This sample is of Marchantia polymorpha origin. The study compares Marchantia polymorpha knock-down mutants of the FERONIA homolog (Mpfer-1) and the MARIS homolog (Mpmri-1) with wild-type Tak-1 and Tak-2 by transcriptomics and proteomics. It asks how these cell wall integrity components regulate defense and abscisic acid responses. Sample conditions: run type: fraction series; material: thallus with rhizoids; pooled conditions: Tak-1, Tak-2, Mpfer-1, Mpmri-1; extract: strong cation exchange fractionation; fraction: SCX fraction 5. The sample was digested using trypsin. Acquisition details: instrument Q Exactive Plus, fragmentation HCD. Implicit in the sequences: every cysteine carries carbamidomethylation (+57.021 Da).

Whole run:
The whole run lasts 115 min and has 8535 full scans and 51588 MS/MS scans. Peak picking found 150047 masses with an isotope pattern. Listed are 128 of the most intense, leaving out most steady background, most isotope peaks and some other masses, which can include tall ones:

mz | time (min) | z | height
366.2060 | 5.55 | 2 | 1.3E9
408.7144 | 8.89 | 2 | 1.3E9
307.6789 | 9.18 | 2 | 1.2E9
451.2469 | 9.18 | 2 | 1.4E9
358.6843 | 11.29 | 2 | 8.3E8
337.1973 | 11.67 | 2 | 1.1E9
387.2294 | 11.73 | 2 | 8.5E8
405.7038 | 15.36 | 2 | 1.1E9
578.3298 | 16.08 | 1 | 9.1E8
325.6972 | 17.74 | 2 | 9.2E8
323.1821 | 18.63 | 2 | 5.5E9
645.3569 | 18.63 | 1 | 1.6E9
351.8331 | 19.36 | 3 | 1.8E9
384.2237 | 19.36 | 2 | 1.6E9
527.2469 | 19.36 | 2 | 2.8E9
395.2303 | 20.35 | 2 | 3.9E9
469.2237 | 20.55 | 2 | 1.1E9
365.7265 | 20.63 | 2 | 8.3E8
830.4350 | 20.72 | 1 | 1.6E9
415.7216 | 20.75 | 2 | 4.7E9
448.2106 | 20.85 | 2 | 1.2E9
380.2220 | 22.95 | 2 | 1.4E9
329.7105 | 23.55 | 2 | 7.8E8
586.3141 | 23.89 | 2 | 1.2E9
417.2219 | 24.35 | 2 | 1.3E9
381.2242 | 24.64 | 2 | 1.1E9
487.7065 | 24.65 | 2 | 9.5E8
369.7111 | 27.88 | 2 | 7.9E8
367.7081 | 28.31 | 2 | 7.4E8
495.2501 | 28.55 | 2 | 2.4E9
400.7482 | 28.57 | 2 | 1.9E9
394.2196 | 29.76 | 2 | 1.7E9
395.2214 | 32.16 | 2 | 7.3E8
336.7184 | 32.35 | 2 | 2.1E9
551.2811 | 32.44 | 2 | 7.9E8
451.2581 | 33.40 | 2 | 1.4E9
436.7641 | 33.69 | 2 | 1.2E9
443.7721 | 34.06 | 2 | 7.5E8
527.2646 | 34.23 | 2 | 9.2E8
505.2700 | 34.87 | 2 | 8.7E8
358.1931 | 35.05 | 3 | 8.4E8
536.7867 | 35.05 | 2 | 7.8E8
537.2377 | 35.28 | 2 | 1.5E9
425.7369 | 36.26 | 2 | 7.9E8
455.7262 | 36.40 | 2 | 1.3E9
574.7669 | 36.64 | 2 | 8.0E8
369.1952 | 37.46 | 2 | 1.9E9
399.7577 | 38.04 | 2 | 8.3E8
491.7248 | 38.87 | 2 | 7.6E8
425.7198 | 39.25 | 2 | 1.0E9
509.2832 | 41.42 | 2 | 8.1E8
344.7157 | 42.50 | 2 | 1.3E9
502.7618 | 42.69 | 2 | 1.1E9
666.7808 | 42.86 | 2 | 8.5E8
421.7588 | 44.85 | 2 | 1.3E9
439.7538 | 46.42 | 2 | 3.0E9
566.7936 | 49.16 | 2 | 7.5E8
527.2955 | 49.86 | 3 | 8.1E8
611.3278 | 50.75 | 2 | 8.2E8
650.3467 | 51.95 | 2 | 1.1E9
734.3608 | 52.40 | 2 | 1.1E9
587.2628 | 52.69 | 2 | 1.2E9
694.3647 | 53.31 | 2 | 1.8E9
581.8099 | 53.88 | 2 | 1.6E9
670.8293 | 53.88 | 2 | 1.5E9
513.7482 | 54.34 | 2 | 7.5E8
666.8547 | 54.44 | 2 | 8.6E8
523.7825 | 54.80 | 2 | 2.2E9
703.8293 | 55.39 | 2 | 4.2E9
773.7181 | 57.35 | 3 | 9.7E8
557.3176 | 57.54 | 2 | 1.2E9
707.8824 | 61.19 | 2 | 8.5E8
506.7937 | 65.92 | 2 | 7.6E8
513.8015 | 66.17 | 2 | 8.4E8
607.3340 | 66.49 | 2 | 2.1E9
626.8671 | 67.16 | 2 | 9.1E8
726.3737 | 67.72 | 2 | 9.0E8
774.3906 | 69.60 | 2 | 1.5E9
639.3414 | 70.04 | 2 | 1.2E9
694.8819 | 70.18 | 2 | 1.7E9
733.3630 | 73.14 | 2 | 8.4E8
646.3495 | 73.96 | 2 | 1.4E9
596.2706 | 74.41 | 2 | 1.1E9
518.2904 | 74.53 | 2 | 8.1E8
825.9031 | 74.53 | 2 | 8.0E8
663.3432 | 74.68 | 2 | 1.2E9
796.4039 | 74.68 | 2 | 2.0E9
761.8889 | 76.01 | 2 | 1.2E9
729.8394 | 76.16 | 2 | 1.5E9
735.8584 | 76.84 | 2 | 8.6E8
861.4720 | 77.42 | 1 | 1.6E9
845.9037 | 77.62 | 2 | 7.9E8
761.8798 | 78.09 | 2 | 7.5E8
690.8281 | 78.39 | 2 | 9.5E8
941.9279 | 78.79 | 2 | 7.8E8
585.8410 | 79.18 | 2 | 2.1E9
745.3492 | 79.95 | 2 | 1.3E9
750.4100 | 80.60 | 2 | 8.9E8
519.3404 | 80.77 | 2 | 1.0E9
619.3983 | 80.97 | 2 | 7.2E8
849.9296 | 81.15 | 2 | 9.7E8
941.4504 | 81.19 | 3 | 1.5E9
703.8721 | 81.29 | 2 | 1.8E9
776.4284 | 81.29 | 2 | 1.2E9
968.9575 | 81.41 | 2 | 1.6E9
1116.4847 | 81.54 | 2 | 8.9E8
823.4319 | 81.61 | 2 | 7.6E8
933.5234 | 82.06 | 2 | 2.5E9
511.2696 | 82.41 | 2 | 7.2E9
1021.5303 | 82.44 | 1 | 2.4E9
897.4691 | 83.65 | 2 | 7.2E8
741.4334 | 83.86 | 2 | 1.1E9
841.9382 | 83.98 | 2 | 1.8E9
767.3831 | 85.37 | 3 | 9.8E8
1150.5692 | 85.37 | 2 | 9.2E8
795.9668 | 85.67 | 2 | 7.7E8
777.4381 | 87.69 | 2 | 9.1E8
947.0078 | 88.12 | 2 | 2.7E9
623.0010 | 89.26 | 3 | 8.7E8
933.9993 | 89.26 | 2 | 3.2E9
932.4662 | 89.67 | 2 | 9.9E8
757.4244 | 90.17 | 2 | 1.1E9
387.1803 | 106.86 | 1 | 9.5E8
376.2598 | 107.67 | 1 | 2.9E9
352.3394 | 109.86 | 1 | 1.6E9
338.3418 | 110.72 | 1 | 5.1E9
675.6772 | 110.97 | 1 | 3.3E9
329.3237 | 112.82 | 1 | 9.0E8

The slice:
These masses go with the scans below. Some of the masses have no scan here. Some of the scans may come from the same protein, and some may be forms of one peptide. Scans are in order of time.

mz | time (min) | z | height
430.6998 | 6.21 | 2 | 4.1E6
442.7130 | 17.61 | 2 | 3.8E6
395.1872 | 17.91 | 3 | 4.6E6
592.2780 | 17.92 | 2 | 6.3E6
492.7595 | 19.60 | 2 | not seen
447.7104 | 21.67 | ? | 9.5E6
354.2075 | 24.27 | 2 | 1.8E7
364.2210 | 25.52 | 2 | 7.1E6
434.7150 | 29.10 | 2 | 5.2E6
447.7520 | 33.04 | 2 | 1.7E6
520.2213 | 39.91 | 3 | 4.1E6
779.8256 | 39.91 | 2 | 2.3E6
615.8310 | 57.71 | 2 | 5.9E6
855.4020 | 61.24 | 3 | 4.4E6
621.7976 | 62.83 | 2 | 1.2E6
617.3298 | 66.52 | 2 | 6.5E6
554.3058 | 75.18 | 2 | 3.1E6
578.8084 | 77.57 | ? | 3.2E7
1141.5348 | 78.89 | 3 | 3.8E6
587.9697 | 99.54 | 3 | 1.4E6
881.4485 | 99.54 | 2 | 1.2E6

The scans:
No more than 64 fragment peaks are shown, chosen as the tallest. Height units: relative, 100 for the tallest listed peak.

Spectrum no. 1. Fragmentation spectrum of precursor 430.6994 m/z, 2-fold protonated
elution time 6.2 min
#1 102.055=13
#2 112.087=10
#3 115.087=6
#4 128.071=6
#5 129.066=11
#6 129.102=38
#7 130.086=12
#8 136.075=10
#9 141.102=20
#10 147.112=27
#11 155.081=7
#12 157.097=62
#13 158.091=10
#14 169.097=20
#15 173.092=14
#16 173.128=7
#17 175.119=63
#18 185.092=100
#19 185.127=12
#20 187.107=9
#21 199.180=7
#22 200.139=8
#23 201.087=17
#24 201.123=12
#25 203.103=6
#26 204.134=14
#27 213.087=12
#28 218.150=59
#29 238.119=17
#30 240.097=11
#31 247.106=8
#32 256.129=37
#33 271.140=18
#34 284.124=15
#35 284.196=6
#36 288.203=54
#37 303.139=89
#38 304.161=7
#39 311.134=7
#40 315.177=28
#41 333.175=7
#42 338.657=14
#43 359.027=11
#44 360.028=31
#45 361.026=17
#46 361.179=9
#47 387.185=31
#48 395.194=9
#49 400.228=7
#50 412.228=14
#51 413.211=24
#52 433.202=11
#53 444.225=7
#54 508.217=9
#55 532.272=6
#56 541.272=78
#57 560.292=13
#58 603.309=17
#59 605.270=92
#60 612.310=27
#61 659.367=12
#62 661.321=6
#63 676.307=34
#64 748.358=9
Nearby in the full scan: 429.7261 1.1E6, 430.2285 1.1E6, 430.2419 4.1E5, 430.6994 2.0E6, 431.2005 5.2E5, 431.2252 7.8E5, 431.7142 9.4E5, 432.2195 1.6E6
Peak labels:
ion	m/z
y1	175.12
y2	304.16
y3	361.18
y4	508.22
y5	605.27
y5 2+	303.14
y6	676.31
y6 2+	338.66
y7 2+	387.19
b2	185.09
b3	256.13
y1-NH3	158.09
y5-CH4SO	541.27
y5-CH4SO 2+	271.14
y6-CH4SO	612.31
b3-H2O	238.12
a2	157.10
int. PA-CO	141.10
int. PA	169.10
imm(E)	102.06
imm(R-NH3)	112.09
Proposed peptides:
  SPAPM[+15.9949]GER (very strong)

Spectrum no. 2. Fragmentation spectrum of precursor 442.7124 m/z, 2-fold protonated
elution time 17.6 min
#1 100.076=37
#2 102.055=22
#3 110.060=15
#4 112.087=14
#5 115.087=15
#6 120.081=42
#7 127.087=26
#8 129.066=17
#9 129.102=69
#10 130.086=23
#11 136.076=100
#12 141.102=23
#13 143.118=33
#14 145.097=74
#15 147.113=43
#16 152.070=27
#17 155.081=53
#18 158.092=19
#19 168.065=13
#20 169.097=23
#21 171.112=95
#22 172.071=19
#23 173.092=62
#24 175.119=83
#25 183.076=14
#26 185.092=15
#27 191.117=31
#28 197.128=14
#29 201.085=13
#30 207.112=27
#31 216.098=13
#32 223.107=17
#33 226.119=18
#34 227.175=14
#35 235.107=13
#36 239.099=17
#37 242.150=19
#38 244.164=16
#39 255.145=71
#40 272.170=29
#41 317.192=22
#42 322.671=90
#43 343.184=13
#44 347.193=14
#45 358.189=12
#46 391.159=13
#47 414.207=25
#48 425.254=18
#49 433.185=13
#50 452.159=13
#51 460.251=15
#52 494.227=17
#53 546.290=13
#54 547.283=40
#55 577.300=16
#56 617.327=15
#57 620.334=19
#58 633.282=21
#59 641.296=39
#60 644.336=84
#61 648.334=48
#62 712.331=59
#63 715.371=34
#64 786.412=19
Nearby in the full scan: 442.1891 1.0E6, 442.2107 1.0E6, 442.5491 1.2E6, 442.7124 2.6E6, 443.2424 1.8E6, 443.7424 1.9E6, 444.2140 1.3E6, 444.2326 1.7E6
Peak labels:
ion	m/z
y1	147.11
y3	347.19
y4	494.23
y5	641.30
y6	712.33
b2	173.09
y1-H2O	129.10
y1-NH3	130.09
y5-CH4SO	577.30
y6-CH4SO	648.33
b2-H2O	155.08
b3-H2O	226.12
a2	145.10
imm(E)	102.06
imm(F)	120.08
Proposed peptides:
  ATAFM[+15.9949]AEK (very strong)

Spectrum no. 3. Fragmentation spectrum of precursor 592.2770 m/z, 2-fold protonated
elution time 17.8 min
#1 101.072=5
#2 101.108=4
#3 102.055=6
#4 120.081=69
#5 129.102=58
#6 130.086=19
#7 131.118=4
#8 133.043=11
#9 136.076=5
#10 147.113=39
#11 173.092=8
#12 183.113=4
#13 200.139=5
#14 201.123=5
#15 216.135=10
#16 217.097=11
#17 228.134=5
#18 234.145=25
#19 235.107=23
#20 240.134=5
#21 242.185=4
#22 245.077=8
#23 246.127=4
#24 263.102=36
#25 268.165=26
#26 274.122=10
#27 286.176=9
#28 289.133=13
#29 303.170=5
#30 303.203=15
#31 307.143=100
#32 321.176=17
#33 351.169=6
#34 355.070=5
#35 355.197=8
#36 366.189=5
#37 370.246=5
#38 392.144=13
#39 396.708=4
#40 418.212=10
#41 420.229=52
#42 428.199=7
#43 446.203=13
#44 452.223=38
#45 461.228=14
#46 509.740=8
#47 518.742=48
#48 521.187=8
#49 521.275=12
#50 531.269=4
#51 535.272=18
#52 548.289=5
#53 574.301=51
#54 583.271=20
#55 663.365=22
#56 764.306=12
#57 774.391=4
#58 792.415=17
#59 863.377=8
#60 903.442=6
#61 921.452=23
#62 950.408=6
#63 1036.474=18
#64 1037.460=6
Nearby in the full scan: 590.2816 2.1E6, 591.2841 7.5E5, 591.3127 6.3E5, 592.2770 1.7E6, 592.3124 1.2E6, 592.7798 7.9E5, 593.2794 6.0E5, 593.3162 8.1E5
Peak labels:
ion	m/z
y1	147.11
y2	234.15
y3	321.18
y5	535.27
y6	663.37
y7	792.42
y7 2+	396.71
y8	921.45
y8 2+	461.23
y9	1036.47
y9 2+	518.74
b2	263.10
b3	392.14
b4	521.19
b6	764.31
b7	863.38
b8	950.41
y1-H2O	129.10
y1-NH3	130.09
y2-H2O	216.14
y3-H2O	303.17
y7-H2O	774.39
y8-H2O	903.44
y8-H2O 2+	452.22
y9-H2O 2+	509.74
a2	235.11
p-H2O 2+	583.27
int. DE	245.08
imm(K)	101.11
imm(E)	102.06
imm(F)	120.08
Proposed peptides:
  FDEEKDVSSK (very strong)

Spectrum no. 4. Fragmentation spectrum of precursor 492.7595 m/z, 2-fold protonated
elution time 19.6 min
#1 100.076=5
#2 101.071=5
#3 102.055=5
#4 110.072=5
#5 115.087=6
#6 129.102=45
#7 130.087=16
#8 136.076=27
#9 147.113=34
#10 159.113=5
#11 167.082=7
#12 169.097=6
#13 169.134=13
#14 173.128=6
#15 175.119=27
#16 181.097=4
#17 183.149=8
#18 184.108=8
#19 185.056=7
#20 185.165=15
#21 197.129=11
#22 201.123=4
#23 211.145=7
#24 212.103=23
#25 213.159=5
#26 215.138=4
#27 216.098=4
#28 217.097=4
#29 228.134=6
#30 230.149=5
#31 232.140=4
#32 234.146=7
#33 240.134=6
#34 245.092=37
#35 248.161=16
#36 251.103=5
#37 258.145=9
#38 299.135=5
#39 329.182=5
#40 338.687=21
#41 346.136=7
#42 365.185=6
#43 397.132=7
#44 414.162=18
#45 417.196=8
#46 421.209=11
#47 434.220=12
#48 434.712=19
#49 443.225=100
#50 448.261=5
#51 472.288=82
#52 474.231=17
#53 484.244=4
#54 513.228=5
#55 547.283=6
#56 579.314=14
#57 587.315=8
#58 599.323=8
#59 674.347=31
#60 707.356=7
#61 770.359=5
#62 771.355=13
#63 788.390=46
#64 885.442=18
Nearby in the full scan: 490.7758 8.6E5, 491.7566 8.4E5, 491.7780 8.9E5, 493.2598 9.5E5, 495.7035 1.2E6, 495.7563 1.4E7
Peak labels:
ion	m/z
y1	175.12
y4	472.29
y5	587.32
y6	674.35
y7	788.39
y8	885.44
y8 2+	443.23
b2	197.13
b5	513.23
y4-NH3 2+	228.13
y8-H2O 2+	434.22
y8-NH3 2+	434.71
a2	169.13
p-NH3 2+	484.24
int. TV-CO	173.13
int. PN-CO	184.11
int. TV	201.12
int. PN	212.10
int. PNS	299.14
int. PNSD	414.16
Proposed peptides:
  VPNSDPTVR (very strong)

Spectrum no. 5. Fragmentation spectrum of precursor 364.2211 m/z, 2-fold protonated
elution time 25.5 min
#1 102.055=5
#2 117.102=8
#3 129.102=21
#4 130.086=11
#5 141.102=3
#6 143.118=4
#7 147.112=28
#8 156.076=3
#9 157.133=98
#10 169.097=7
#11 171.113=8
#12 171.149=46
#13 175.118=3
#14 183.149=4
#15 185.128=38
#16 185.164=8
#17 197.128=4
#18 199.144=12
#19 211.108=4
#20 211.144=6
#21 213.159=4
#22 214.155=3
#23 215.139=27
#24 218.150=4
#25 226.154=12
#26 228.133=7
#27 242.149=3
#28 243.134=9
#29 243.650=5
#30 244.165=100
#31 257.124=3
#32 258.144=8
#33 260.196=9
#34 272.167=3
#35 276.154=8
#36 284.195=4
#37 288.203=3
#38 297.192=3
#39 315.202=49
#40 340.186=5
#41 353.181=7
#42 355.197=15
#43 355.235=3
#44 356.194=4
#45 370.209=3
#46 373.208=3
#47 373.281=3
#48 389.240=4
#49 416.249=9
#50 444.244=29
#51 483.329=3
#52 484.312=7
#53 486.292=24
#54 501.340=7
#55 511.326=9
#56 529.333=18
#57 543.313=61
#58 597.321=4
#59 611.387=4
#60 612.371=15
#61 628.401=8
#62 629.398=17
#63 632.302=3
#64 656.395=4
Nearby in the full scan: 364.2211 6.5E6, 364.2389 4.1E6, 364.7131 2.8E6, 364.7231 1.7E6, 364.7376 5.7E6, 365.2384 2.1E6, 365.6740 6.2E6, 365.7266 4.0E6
Peak labels:
ion	m/z
y1	147.11
y2	244.17
y3	373.21
y4	444.24
y5	543.31
y6	656.40
b2	185.13
b3	284.20
b4	355.24
y1-H2O	129.10
y1-NH3	130.09
y2-H2O	226.15
y3-H2O	355.20
a2	157.13
int. VA-CO	143.12
int. VA	171.11
int. LV-CO	185.16
int. LV	213.16
imm(E)	102.06
Proposed peptides:
  ALVAEPK (very strong)

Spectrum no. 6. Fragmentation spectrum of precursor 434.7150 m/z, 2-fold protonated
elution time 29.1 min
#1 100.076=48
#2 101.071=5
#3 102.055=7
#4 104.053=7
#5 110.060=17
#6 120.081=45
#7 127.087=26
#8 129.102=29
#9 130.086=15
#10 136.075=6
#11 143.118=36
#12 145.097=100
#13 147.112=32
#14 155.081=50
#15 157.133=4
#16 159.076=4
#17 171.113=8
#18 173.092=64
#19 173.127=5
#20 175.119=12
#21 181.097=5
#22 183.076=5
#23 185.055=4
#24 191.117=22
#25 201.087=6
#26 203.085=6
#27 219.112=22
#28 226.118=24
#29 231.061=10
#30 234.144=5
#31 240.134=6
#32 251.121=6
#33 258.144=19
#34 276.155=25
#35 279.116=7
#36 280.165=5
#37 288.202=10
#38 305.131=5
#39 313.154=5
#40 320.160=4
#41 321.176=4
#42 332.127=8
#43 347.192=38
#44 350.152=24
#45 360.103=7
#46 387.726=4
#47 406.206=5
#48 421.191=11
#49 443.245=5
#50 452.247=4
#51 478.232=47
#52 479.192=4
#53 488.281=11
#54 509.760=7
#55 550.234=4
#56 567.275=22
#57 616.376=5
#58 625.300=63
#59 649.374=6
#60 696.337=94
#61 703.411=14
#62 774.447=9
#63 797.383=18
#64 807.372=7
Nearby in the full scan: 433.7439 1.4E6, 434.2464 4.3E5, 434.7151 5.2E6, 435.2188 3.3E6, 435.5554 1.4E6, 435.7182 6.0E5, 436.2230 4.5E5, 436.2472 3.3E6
Compared with scan 2, the neutral mass is about 15.99 Da lighter. The peaks in common include that scan's b2, y1 and y3. Shifted by that mass: that scan's y4 to 478.23, y5 to 625.30, y6 to 696.34.
Peak labels:
ion	m/z
y1	147.11
y2	276.16
y3	347.19
y4	478.23
y5	625.30
y5 2+	313.15
y6	696.34
y7	797.38
b2	173.09
y1-H2O	129.10
y1-NH3	130.09
y2-H2O	258.14
b2-H2O	155.08
b3-H2O	226.12
a2	145.10
int. AE-H2O	183.08
int. AF-CO	191.12
int. AE	201.09
int. MA	203.09
int. AF	219.11
int. FM-CO	251.12
int. FM	279.12
int. TAF	320.16
int. MAE	332.13
int. AFM	350.15
int. AFMA	421.19
int. FMAE	479.19
imm(E)	102.06
imm(M)	104.05
imm(F)	120.08
Proposed peptides:
  ATAFMAEK (very strong)

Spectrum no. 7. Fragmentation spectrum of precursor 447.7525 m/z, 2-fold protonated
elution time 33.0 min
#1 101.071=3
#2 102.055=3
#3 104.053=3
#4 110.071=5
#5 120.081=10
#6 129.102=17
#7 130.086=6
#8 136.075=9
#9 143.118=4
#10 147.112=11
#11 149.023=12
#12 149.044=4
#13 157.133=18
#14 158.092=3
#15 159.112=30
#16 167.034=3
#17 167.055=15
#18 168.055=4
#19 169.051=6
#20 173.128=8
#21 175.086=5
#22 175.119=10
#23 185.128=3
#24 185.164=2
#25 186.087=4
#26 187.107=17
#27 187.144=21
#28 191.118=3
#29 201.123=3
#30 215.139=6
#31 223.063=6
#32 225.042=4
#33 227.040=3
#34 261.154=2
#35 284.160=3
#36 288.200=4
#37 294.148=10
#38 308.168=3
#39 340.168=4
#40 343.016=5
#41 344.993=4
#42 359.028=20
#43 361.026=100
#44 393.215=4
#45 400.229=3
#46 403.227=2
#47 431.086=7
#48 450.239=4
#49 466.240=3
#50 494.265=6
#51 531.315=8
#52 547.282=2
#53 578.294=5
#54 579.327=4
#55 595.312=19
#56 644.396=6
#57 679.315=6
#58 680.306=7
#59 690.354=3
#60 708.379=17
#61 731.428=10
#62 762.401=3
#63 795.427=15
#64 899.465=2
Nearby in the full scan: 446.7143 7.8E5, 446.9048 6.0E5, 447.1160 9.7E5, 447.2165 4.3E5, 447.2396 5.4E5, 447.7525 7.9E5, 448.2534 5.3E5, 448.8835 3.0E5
Peak labels:
ion	m/z
y1	147.11
y2	294.15
y3	393.22
y4	494.27
y5	595.31
y7	795.43
b2	187.11
y1-H2O	129.10
y1-NH3	130.09
y5-CH4SO	531.32
y6-CH4SO	644.40
y7-CH4SO	731.43
a2	159.11
imm(M)	104.05
Proposed peptides:
  VSITTVM[+15.9949]K (very strong)

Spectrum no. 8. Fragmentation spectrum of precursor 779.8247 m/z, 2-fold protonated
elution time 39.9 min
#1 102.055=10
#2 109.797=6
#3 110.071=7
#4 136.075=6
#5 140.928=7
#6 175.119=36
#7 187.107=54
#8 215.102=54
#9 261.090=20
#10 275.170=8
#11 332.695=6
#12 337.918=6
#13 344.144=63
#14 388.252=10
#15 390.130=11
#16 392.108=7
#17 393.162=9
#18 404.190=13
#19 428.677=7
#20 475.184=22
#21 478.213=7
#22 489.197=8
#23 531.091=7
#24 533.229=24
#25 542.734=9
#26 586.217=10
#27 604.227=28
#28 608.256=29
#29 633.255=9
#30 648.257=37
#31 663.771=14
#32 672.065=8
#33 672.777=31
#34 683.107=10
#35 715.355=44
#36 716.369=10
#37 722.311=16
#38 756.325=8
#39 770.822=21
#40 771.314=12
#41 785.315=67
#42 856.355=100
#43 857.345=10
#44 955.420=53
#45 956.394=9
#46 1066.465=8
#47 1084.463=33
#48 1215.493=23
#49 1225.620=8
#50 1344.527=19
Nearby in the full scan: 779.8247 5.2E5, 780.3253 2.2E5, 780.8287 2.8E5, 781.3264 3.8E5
Peak labels:
ion	m/z
y1	175.12
y3	404.19
y4	533.23
y5	648.26
y6	785.32
y6 2+	393.16
y7	856.36
y7 2+	428.68
y8	955.42
y8 2+	478.21
y9	1084.46
y9 2+	542.73
y10	1215.49
y10 2+	608.26
y11 2+	672.78
y12 2+	722.31
b2	215.10
b3	344.14
b4	475.18
b5	604.23
y11-H2O 2+	663.77
b5-H2O	586.22
b7-H2O	756.33
a2	187.11
p-H2O 2+	770.82
p-NH3 2+	771.31
int. EM	261.09
int. EME	390.13
int. VEME	489.20
imm(E)	102.06
imm(H)	110.07
Proposed peptides:
  DVEMEVAHDENDR (very strong)

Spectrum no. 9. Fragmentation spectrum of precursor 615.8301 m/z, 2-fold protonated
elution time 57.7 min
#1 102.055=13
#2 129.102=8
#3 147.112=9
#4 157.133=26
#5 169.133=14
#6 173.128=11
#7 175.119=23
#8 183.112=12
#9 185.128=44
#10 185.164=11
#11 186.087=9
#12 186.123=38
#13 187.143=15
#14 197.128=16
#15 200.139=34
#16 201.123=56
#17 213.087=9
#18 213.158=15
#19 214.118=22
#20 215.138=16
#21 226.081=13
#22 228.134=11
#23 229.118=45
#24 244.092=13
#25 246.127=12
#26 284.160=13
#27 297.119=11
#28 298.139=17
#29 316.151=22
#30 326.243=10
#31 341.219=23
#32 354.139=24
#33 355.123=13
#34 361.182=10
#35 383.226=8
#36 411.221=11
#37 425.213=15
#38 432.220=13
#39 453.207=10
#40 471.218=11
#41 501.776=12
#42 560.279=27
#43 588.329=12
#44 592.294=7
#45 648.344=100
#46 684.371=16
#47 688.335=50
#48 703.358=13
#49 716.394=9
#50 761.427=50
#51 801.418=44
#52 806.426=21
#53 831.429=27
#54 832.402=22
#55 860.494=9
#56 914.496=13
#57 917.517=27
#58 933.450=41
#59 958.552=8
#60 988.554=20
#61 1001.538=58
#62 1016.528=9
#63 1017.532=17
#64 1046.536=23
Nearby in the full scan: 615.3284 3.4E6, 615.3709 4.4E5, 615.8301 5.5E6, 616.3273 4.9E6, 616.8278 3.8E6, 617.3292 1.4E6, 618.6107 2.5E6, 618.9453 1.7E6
Peak labels:
ion	m/z
y1	147.11
y5	588.33
y6	703.36
y7	832.40
y8	933.45
y9	1046.54
b2	185.13
y1-H2O	129.10
a2	157.13
imm(E)	102.06
Proposed peptides:
  LALTEDAQLEK (strong)
Probably mixed in: VESLLQQAADR, 2+, precursor 615.33. Ions: y1 175.12, b2 229.12, b3 316.15, y3 361.18, y4 432.22, y5 560.28, y6 688.34, y7 801.42, y8 914.50, y9 1001.54

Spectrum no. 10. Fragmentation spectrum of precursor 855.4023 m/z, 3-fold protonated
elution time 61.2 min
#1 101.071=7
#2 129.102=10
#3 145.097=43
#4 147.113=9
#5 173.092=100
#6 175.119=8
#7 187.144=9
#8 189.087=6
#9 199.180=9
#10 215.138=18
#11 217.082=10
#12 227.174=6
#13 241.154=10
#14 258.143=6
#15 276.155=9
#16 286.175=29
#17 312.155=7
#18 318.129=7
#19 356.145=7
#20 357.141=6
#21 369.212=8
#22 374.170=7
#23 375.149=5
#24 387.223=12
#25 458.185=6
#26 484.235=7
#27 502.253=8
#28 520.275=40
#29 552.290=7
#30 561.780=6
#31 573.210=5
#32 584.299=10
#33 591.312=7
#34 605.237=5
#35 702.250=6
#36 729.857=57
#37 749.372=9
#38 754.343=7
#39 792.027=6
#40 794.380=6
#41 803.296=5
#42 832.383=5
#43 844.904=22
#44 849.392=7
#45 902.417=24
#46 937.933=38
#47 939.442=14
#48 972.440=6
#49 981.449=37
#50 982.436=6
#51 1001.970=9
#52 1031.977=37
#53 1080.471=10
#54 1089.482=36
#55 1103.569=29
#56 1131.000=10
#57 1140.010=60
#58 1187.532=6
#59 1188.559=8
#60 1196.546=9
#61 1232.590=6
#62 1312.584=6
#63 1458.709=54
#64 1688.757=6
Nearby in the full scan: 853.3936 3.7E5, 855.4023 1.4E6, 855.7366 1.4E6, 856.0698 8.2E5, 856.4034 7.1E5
Peak labels:
ion	m/z
y1	147.11
y2	276.16
y4	520.28
y5	591.31
y10	1103.57
y10 2+	552.29
y13	1458.71
y13 2+	729.86
y14 2+	794.38
y15 2+	844.90
y16 2+	902.42
y17 2+	937.93
y18 2+	981.45
y19 2+	1031.98
y20 2+	1089.48
y21 2+	1140.01
y22 2+	1196.55
b2	173.09
b3	286.18
b4	387.22
b5	502.25
y1-H2O	129.10
y2-H2O	258.14
y18-H2O 2+	972.44
y21-H2O 2+	1131.00
b4-H2O	369.21
b5-H2O	484.24
a2	145.10
p-H2O 3+	849.39
int. LT-CO	187.14
int. TS	189.09
int. LT	215.14
int. TD	217.08
int. TDT	318.13
int. EPE	356.15
int. PFE	374.17
int. DTSA	375.15
int. PKESAA	584.30
Proposed peptides:
  TALTDTSADTEPEEPKESAAPFEK (very strong)

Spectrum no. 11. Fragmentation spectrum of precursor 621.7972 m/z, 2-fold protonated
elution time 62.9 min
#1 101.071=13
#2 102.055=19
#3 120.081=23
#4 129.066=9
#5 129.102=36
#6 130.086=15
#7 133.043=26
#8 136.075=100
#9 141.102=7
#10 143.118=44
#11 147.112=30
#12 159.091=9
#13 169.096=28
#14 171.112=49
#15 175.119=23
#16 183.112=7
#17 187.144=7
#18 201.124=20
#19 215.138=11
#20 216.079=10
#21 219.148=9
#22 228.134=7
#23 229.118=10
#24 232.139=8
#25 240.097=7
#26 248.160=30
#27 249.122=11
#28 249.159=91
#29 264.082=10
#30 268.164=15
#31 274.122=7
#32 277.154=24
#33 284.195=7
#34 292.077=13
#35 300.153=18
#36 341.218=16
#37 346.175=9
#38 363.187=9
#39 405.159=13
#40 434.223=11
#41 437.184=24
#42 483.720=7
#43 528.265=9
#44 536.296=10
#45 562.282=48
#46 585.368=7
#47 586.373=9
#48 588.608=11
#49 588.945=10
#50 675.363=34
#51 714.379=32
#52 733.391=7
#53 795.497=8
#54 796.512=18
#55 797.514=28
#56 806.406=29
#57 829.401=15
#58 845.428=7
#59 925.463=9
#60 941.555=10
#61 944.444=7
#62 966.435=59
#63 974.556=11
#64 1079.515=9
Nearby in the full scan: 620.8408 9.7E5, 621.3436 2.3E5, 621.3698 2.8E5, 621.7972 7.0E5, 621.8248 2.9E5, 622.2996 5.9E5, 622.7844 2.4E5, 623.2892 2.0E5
Peak labels:
ion	m/z
y1	147.11
y2	248.16
y3	363.19
y4	434.22
y6	562.28
y7	675.36
y8	806.41
y9	966.44
y9 2+	483.72
y10	1079.52
b2	277.15
b3	437.18
y1-H2O	129.10
y1-NH3	130.09
a2	249.16
int. GA-CO	101.07
int. GA	129.07
int. LG-CO	143.12
int. LG	171.11
int. CM-CO	264.08
int. LC	274.12
int. CM	292.08
int. LCM	405.16
imm(C(cam))	133.04
imm(Y)	136.08
Proposed peptides:
  YLCMLGAADTK (very strong)

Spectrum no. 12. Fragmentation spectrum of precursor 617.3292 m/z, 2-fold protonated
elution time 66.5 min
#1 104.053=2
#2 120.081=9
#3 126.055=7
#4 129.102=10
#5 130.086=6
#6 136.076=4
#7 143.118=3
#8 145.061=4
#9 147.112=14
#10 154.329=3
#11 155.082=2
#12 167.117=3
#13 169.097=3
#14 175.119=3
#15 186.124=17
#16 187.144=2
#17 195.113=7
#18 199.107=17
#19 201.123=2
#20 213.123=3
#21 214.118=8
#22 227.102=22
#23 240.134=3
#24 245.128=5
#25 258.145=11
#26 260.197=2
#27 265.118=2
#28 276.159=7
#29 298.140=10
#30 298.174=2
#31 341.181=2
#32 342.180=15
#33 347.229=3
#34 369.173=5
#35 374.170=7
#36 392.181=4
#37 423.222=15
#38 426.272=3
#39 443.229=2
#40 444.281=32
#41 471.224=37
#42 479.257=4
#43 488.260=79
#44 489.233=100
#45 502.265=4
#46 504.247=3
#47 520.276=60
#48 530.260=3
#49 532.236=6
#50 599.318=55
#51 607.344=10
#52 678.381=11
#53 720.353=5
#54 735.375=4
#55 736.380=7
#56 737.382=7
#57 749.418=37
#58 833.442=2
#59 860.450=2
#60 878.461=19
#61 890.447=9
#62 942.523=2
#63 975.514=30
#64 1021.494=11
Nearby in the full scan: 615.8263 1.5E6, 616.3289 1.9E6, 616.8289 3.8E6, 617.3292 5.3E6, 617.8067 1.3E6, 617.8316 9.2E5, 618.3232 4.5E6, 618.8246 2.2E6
Peak labels:
ion	m/z
y1	147.11
y2	260.20
y3	347.23
y4	444.28
y5	607.34
y6	678.38
y7	749.42
y8	878.46
y9	975.51
y9 2+	488.26
b2	145.06
b3	258.15
y1-H2O	129.10
y1-NH3	130.09
y4-H2O	426.27
y8-H2O	860.45
y9-H2O 2+	479.26
b3-H2O	240.13
int. PEA	298.14
int. PSL	298.17
int. PEAA	369.17
int. PEAAY	532.24
imm(Y)	136.08
Proposed peptides:
  SGLPEAAYPSLK isolated at M+1 (very strong)

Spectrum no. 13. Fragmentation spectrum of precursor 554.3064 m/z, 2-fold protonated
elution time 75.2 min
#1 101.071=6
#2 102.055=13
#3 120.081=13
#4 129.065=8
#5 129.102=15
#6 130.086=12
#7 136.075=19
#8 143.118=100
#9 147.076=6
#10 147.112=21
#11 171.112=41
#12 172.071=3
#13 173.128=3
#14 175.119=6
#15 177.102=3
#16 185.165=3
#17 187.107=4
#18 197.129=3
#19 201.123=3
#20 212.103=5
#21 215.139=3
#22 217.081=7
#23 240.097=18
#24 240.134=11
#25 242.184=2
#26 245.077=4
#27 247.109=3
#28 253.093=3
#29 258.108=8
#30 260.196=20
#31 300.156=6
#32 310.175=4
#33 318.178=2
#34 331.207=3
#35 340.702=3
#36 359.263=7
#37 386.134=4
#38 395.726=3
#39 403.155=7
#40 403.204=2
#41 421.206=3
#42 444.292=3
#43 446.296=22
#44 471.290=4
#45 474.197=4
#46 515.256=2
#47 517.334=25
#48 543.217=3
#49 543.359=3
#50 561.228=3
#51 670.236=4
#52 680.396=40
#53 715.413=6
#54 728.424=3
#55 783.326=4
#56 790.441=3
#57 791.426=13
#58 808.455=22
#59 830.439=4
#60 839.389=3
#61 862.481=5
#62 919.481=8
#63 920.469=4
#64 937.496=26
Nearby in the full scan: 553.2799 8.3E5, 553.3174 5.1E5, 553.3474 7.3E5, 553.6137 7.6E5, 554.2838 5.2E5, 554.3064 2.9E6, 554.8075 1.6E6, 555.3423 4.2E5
Peak labels:
ion	m/z
y1	147.11
y2	260.20
y3	359.26
y4	446.30
y5	517.33
y6	680.40
y6 2+	340.70
y7	808.46
y8	937.50
b2	171.11
b3	300.16
y1-H2O	129.10
y1-NH3	130.09
y2-H2O	242.18
y7-H2O	790.44
y7-NH3	791.43
y7-H2O 2+	395.73
y8-H2O	919.48
y8-NH3	920.47
a2	143.12
int. SV	187.11
int. EQ-H2O	240.10
int. EQ	258.11
int. YASV	421.21
imm(Q)	101.07
imm(E)	102.06
imm(Y)	136.08
Proposed peptides:
  GLEQYASVLK (very strong)

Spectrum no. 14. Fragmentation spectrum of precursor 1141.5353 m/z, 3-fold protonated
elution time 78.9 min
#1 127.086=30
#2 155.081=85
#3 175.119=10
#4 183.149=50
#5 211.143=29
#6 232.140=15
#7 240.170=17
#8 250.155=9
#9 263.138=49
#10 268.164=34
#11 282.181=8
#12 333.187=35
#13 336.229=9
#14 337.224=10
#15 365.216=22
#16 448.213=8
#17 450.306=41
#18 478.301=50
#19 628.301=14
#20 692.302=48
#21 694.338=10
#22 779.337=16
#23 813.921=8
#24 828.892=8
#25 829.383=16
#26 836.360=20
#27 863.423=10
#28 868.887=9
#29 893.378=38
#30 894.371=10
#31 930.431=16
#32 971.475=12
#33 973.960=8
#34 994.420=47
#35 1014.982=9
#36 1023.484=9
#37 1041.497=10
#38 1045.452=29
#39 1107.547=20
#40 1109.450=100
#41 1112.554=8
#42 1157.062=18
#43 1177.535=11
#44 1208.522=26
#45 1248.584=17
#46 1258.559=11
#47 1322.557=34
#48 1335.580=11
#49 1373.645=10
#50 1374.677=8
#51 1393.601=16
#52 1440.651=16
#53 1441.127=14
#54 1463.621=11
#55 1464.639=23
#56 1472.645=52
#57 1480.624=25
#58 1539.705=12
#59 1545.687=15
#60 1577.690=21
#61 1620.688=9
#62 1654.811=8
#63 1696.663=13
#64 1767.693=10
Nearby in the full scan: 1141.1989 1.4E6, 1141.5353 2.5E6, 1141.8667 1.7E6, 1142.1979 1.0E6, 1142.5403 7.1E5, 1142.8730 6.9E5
Peak labels:
ion	m/z
y1	175.12
y2	232.14
y3	333.19
y4	448.21
y6	692.30
y7	779.34
y8	836.36
y9	893.38
y10	994.42
y11	1109.45
y12	1208.52
y13	1322.56
y14	1393.60
y15	1480.62
y30 2+	1472.65
y32 2+	1577.69
b2	155.08
b3	268.16
b4	365.22
b5	478.30
b11	1112.55
b14	1373.65
b17	1654.81
b20 2+	971.48
b21 2+	1014.98
b23 2+	1107.55
b24 2+	1157.06
y6-CH4SO	628.30
y9-CH4SO	829.38
y10-CH4SO	930.43
y11-CH4SO	1045.45
y13-CH4SO	1258.56
y15-NH3	1463.62
y30-CH4SO 2+	1440.65
b3-H2O	250.16
b22-H2O 2+	1041.50
a2	127.09
a3	240.17
a4	337.22
a5	450.31
int. PL-CO	183.15
int. PL	211.14
int. PAL	282.18
Proposed peptides:
  GPLPIPDGDLHSSSPALASESANVDTGGSPM[+15.9949]DTGR isolated at M+1 (strong)

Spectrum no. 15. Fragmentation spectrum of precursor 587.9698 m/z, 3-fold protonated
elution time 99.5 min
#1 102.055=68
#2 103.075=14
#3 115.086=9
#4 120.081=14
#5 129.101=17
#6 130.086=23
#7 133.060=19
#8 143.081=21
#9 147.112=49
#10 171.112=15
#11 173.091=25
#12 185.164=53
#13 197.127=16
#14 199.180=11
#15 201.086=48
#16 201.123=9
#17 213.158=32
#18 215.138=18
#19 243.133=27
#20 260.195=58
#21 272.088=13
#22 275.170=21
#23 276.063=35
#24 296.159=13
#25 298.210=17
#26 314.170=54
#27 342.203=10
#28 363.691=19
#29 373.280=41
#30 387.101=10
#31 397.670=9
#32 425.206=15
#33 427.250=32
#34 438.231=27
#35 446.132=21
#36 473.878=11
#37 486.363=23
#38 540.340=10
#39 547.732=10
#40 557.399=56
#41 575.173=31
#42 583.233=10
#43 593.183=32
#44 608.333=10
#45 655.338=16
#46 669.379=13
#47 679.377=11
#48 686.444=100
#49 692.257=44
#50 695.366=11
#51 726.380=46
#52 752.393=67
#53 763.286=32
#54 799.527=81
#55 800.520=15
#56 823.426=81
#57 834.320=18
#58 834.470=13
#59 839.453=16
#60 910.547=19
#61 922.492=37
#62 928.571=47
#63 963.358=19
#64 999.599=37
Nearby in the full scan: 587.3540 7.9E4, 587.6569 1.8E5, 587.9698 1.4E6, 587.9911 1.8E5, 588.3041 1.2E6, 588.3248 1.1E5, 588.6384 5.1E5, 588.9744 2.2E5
Peak labels:
ion	m/z
y1	147.11
y2	260.20
y3	373.28
y4	486.36
y5	557.40
y6	686.44
y7	799.53
y8	928.57
y9	999.60
b2	276.06
b5	593.18
b6	692.26
b7	763.29
b8	834.32
b9	963.36
y1-H2O	129.10
y1-NH3	130.09
y8-H2O	910.55
b4-H2O	446.13
b5-H2O	575.17
int. AA-CO	115.09
int. AA	143.08
int. VA	171.11
int. AE-CO	173.09
int. AE	201.09
int. EL-CO	215.14
int. EL	243.13
int. AEL-H2O	296.16
int. ALL	298.21
int. AEL	314.17
int. LEAL	427.25
imm(E)	102.06
Proposed peptides:
  DCSTEVAAELEALLLK (very strong)
Probably mixed in: VIEAGANALVAGSAVYGAK, 3+, precursor 587.66. Ions: b2 213.16, y3 275.17, b3 342.20, y4 438.23, y6 608.33, b7 655.34, y7 695.37, y8 752.39, y9 823.43, b9 839.45, y10 922.49

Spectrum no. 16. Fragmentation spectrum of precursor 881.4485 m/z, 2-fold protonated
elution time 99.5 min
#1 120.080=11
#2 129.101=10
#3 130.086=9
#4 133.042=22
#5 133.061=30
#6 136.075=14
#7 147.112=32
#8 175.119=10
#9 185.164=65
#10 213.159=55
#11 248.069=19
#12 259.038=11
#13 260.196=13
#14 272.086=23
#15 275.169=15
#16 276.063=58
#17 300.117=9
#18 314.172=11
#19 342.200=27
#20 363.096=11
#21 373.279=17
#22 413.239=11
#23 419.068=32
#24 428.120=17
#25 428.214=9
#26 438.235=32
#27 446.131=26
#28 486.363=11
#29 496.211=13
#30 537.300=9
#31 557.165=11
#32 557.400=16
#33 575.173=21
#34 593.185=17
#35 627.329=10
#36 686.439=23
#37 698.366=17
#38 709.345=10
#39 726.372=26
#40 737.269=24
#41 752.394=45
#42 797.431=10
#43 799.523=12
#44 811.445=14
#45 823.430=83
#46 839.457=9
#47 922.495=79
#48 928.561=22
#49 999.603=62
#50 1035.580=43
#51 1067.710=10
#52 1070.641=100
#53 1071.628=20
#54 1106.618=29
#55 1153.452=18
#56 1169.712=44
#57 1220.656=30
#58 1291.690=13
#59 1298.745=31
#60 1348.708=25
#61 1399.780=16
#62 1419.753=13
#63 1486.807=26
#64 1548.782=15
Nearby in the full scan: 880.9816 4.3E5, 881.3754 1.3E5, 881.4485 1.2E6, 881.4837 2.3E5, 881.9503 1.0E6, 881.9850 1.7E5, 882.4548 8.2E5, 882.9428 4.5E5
The same neutral mass as scan 15, at another charge and at about the same time. The peaks in common include scan 15's y2, y3, y4, y5, y6, y7, y8 and y9.
Peak labels:
ion	m/z
y1	147.11
y2	260.20
y3	373.28
y4	486.36
y5	557.40
y6	686.44
y7	799.52
y8	928.56
y9	999.60
y10	1070.64
y11	1169.71
y12	1298.75
y13	1399.78
b2	276.06
b3	363.10
b5	593.19
y1-H2O	129.10
y1-NH3	130.09
b4-H2O	446.13
b5-H2O	575.17
a2	248.07
int. AEL	314.17
imm(C(cam))	133.04
Proposed peptides:
  DCSTEVAAELEALLLK (very strong)
Probably mixed in: VIEAGANALVAGSAVYGAK, 2+, precursor 880.98. Ions: b2 213.16, y3 275.17, b3 342.20, b4 413.24, y4 438.24, y5 537.30, b8 726.37, y8 752.39, y9 823.43, b9 839.46, y10 922.50, y11 1035.58, y12 1106.62, y13 1220.66, y14 1291.69, y15 1348.71, y16 1419.75

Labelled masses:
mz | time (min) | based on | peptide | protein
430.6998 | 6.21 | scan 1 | SPAPM[+15.9949]GER | Uncharacterized protein (A0A176W5B2)
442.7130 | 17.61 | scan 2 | ATAFM[+15.9949]AEK | Uncharacterized protein (A0A176W5B2)
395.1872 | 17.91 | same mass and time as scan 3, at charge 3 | FDEEKDVSSK | Uncharacterized protein (A0A176W5B2)
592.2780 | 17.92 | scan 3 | FDEEKDVSSK | Uncharacterized protein (A0A176W5B2)
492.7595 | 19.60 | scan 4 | VPNSDPTVR | Uncharacterized protein (A0A176W5B2)
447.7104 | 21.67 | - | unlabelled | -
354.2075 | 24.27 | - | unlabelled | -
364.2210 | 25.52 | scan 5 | ALVAEPK | Uncharacterized protein (A0A176W5B2)
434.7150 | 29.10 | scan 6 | ATAFMAEK | Uncharacterized protein (A0A176W5B2)
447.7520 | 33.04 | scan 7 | VSITTVM[+15.9949]K | Uncharacterized protein (A0A176W5B2)
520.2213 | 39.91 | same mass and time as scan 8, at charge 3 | DVEMEVAHDENDR | Uncharacterized protein (A0A176W5B2)
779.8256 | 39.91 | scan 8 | DVEMEVAHDENDR | Uncharacterized protein (A0A176W5B2)
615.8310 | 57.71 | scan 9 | LALTEDAQLEK | Uncharacterized protein (A0A176W5B2)
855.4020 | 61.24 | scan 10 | TALTDTSADTEPEEPKESAAPFEK | Uncharacterized protein (A0A176W5B2)
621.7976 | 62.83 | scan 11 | YLCMLGAADTK | Uncharacterized protein (A0A176W5B2)
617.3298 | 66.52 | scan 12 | SGLPEAAYPSLK isolated at M+1 | Uncharacterized protein (A0A176W5B2)
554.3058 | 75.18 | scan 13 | GLEQYASVLK | Uncharacterized protein (A0A176W5B2)
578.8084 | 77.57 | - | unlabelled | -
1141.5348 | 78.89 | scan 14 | GPLPIPDGDLHSSSPALASESANVDTGGSPM[+15.9949]DTGR isolated at M+1 | Uncharacterized protein (A0A176W5B2)
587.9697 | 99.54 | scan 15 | DCSTEVAAELEALLLK | Uncharacterized protein (A0A176W5B2)
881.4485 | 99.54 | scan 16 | DCSTEVAAELEALLLK | Uncharacterized protein (A0A176W5B2)

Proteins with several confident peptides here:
- Scans 1, 2, 3, 4, 5, 6, 7, 8, 9, 10, 11, 12, 13, 14, 15 and 16: 14 peptides of Uncharacterized protein (AXG93_1881s1240, A0A176W5B2). These scans cover residues 20-30, 84-92, 140-149, 451-466, 496-506, 525-536, 551-558, 764-798, 935-947, 1162-1168, 1290-1297, 1511-1520, 1564-1571 and 1687-1710 of its 1871 residues.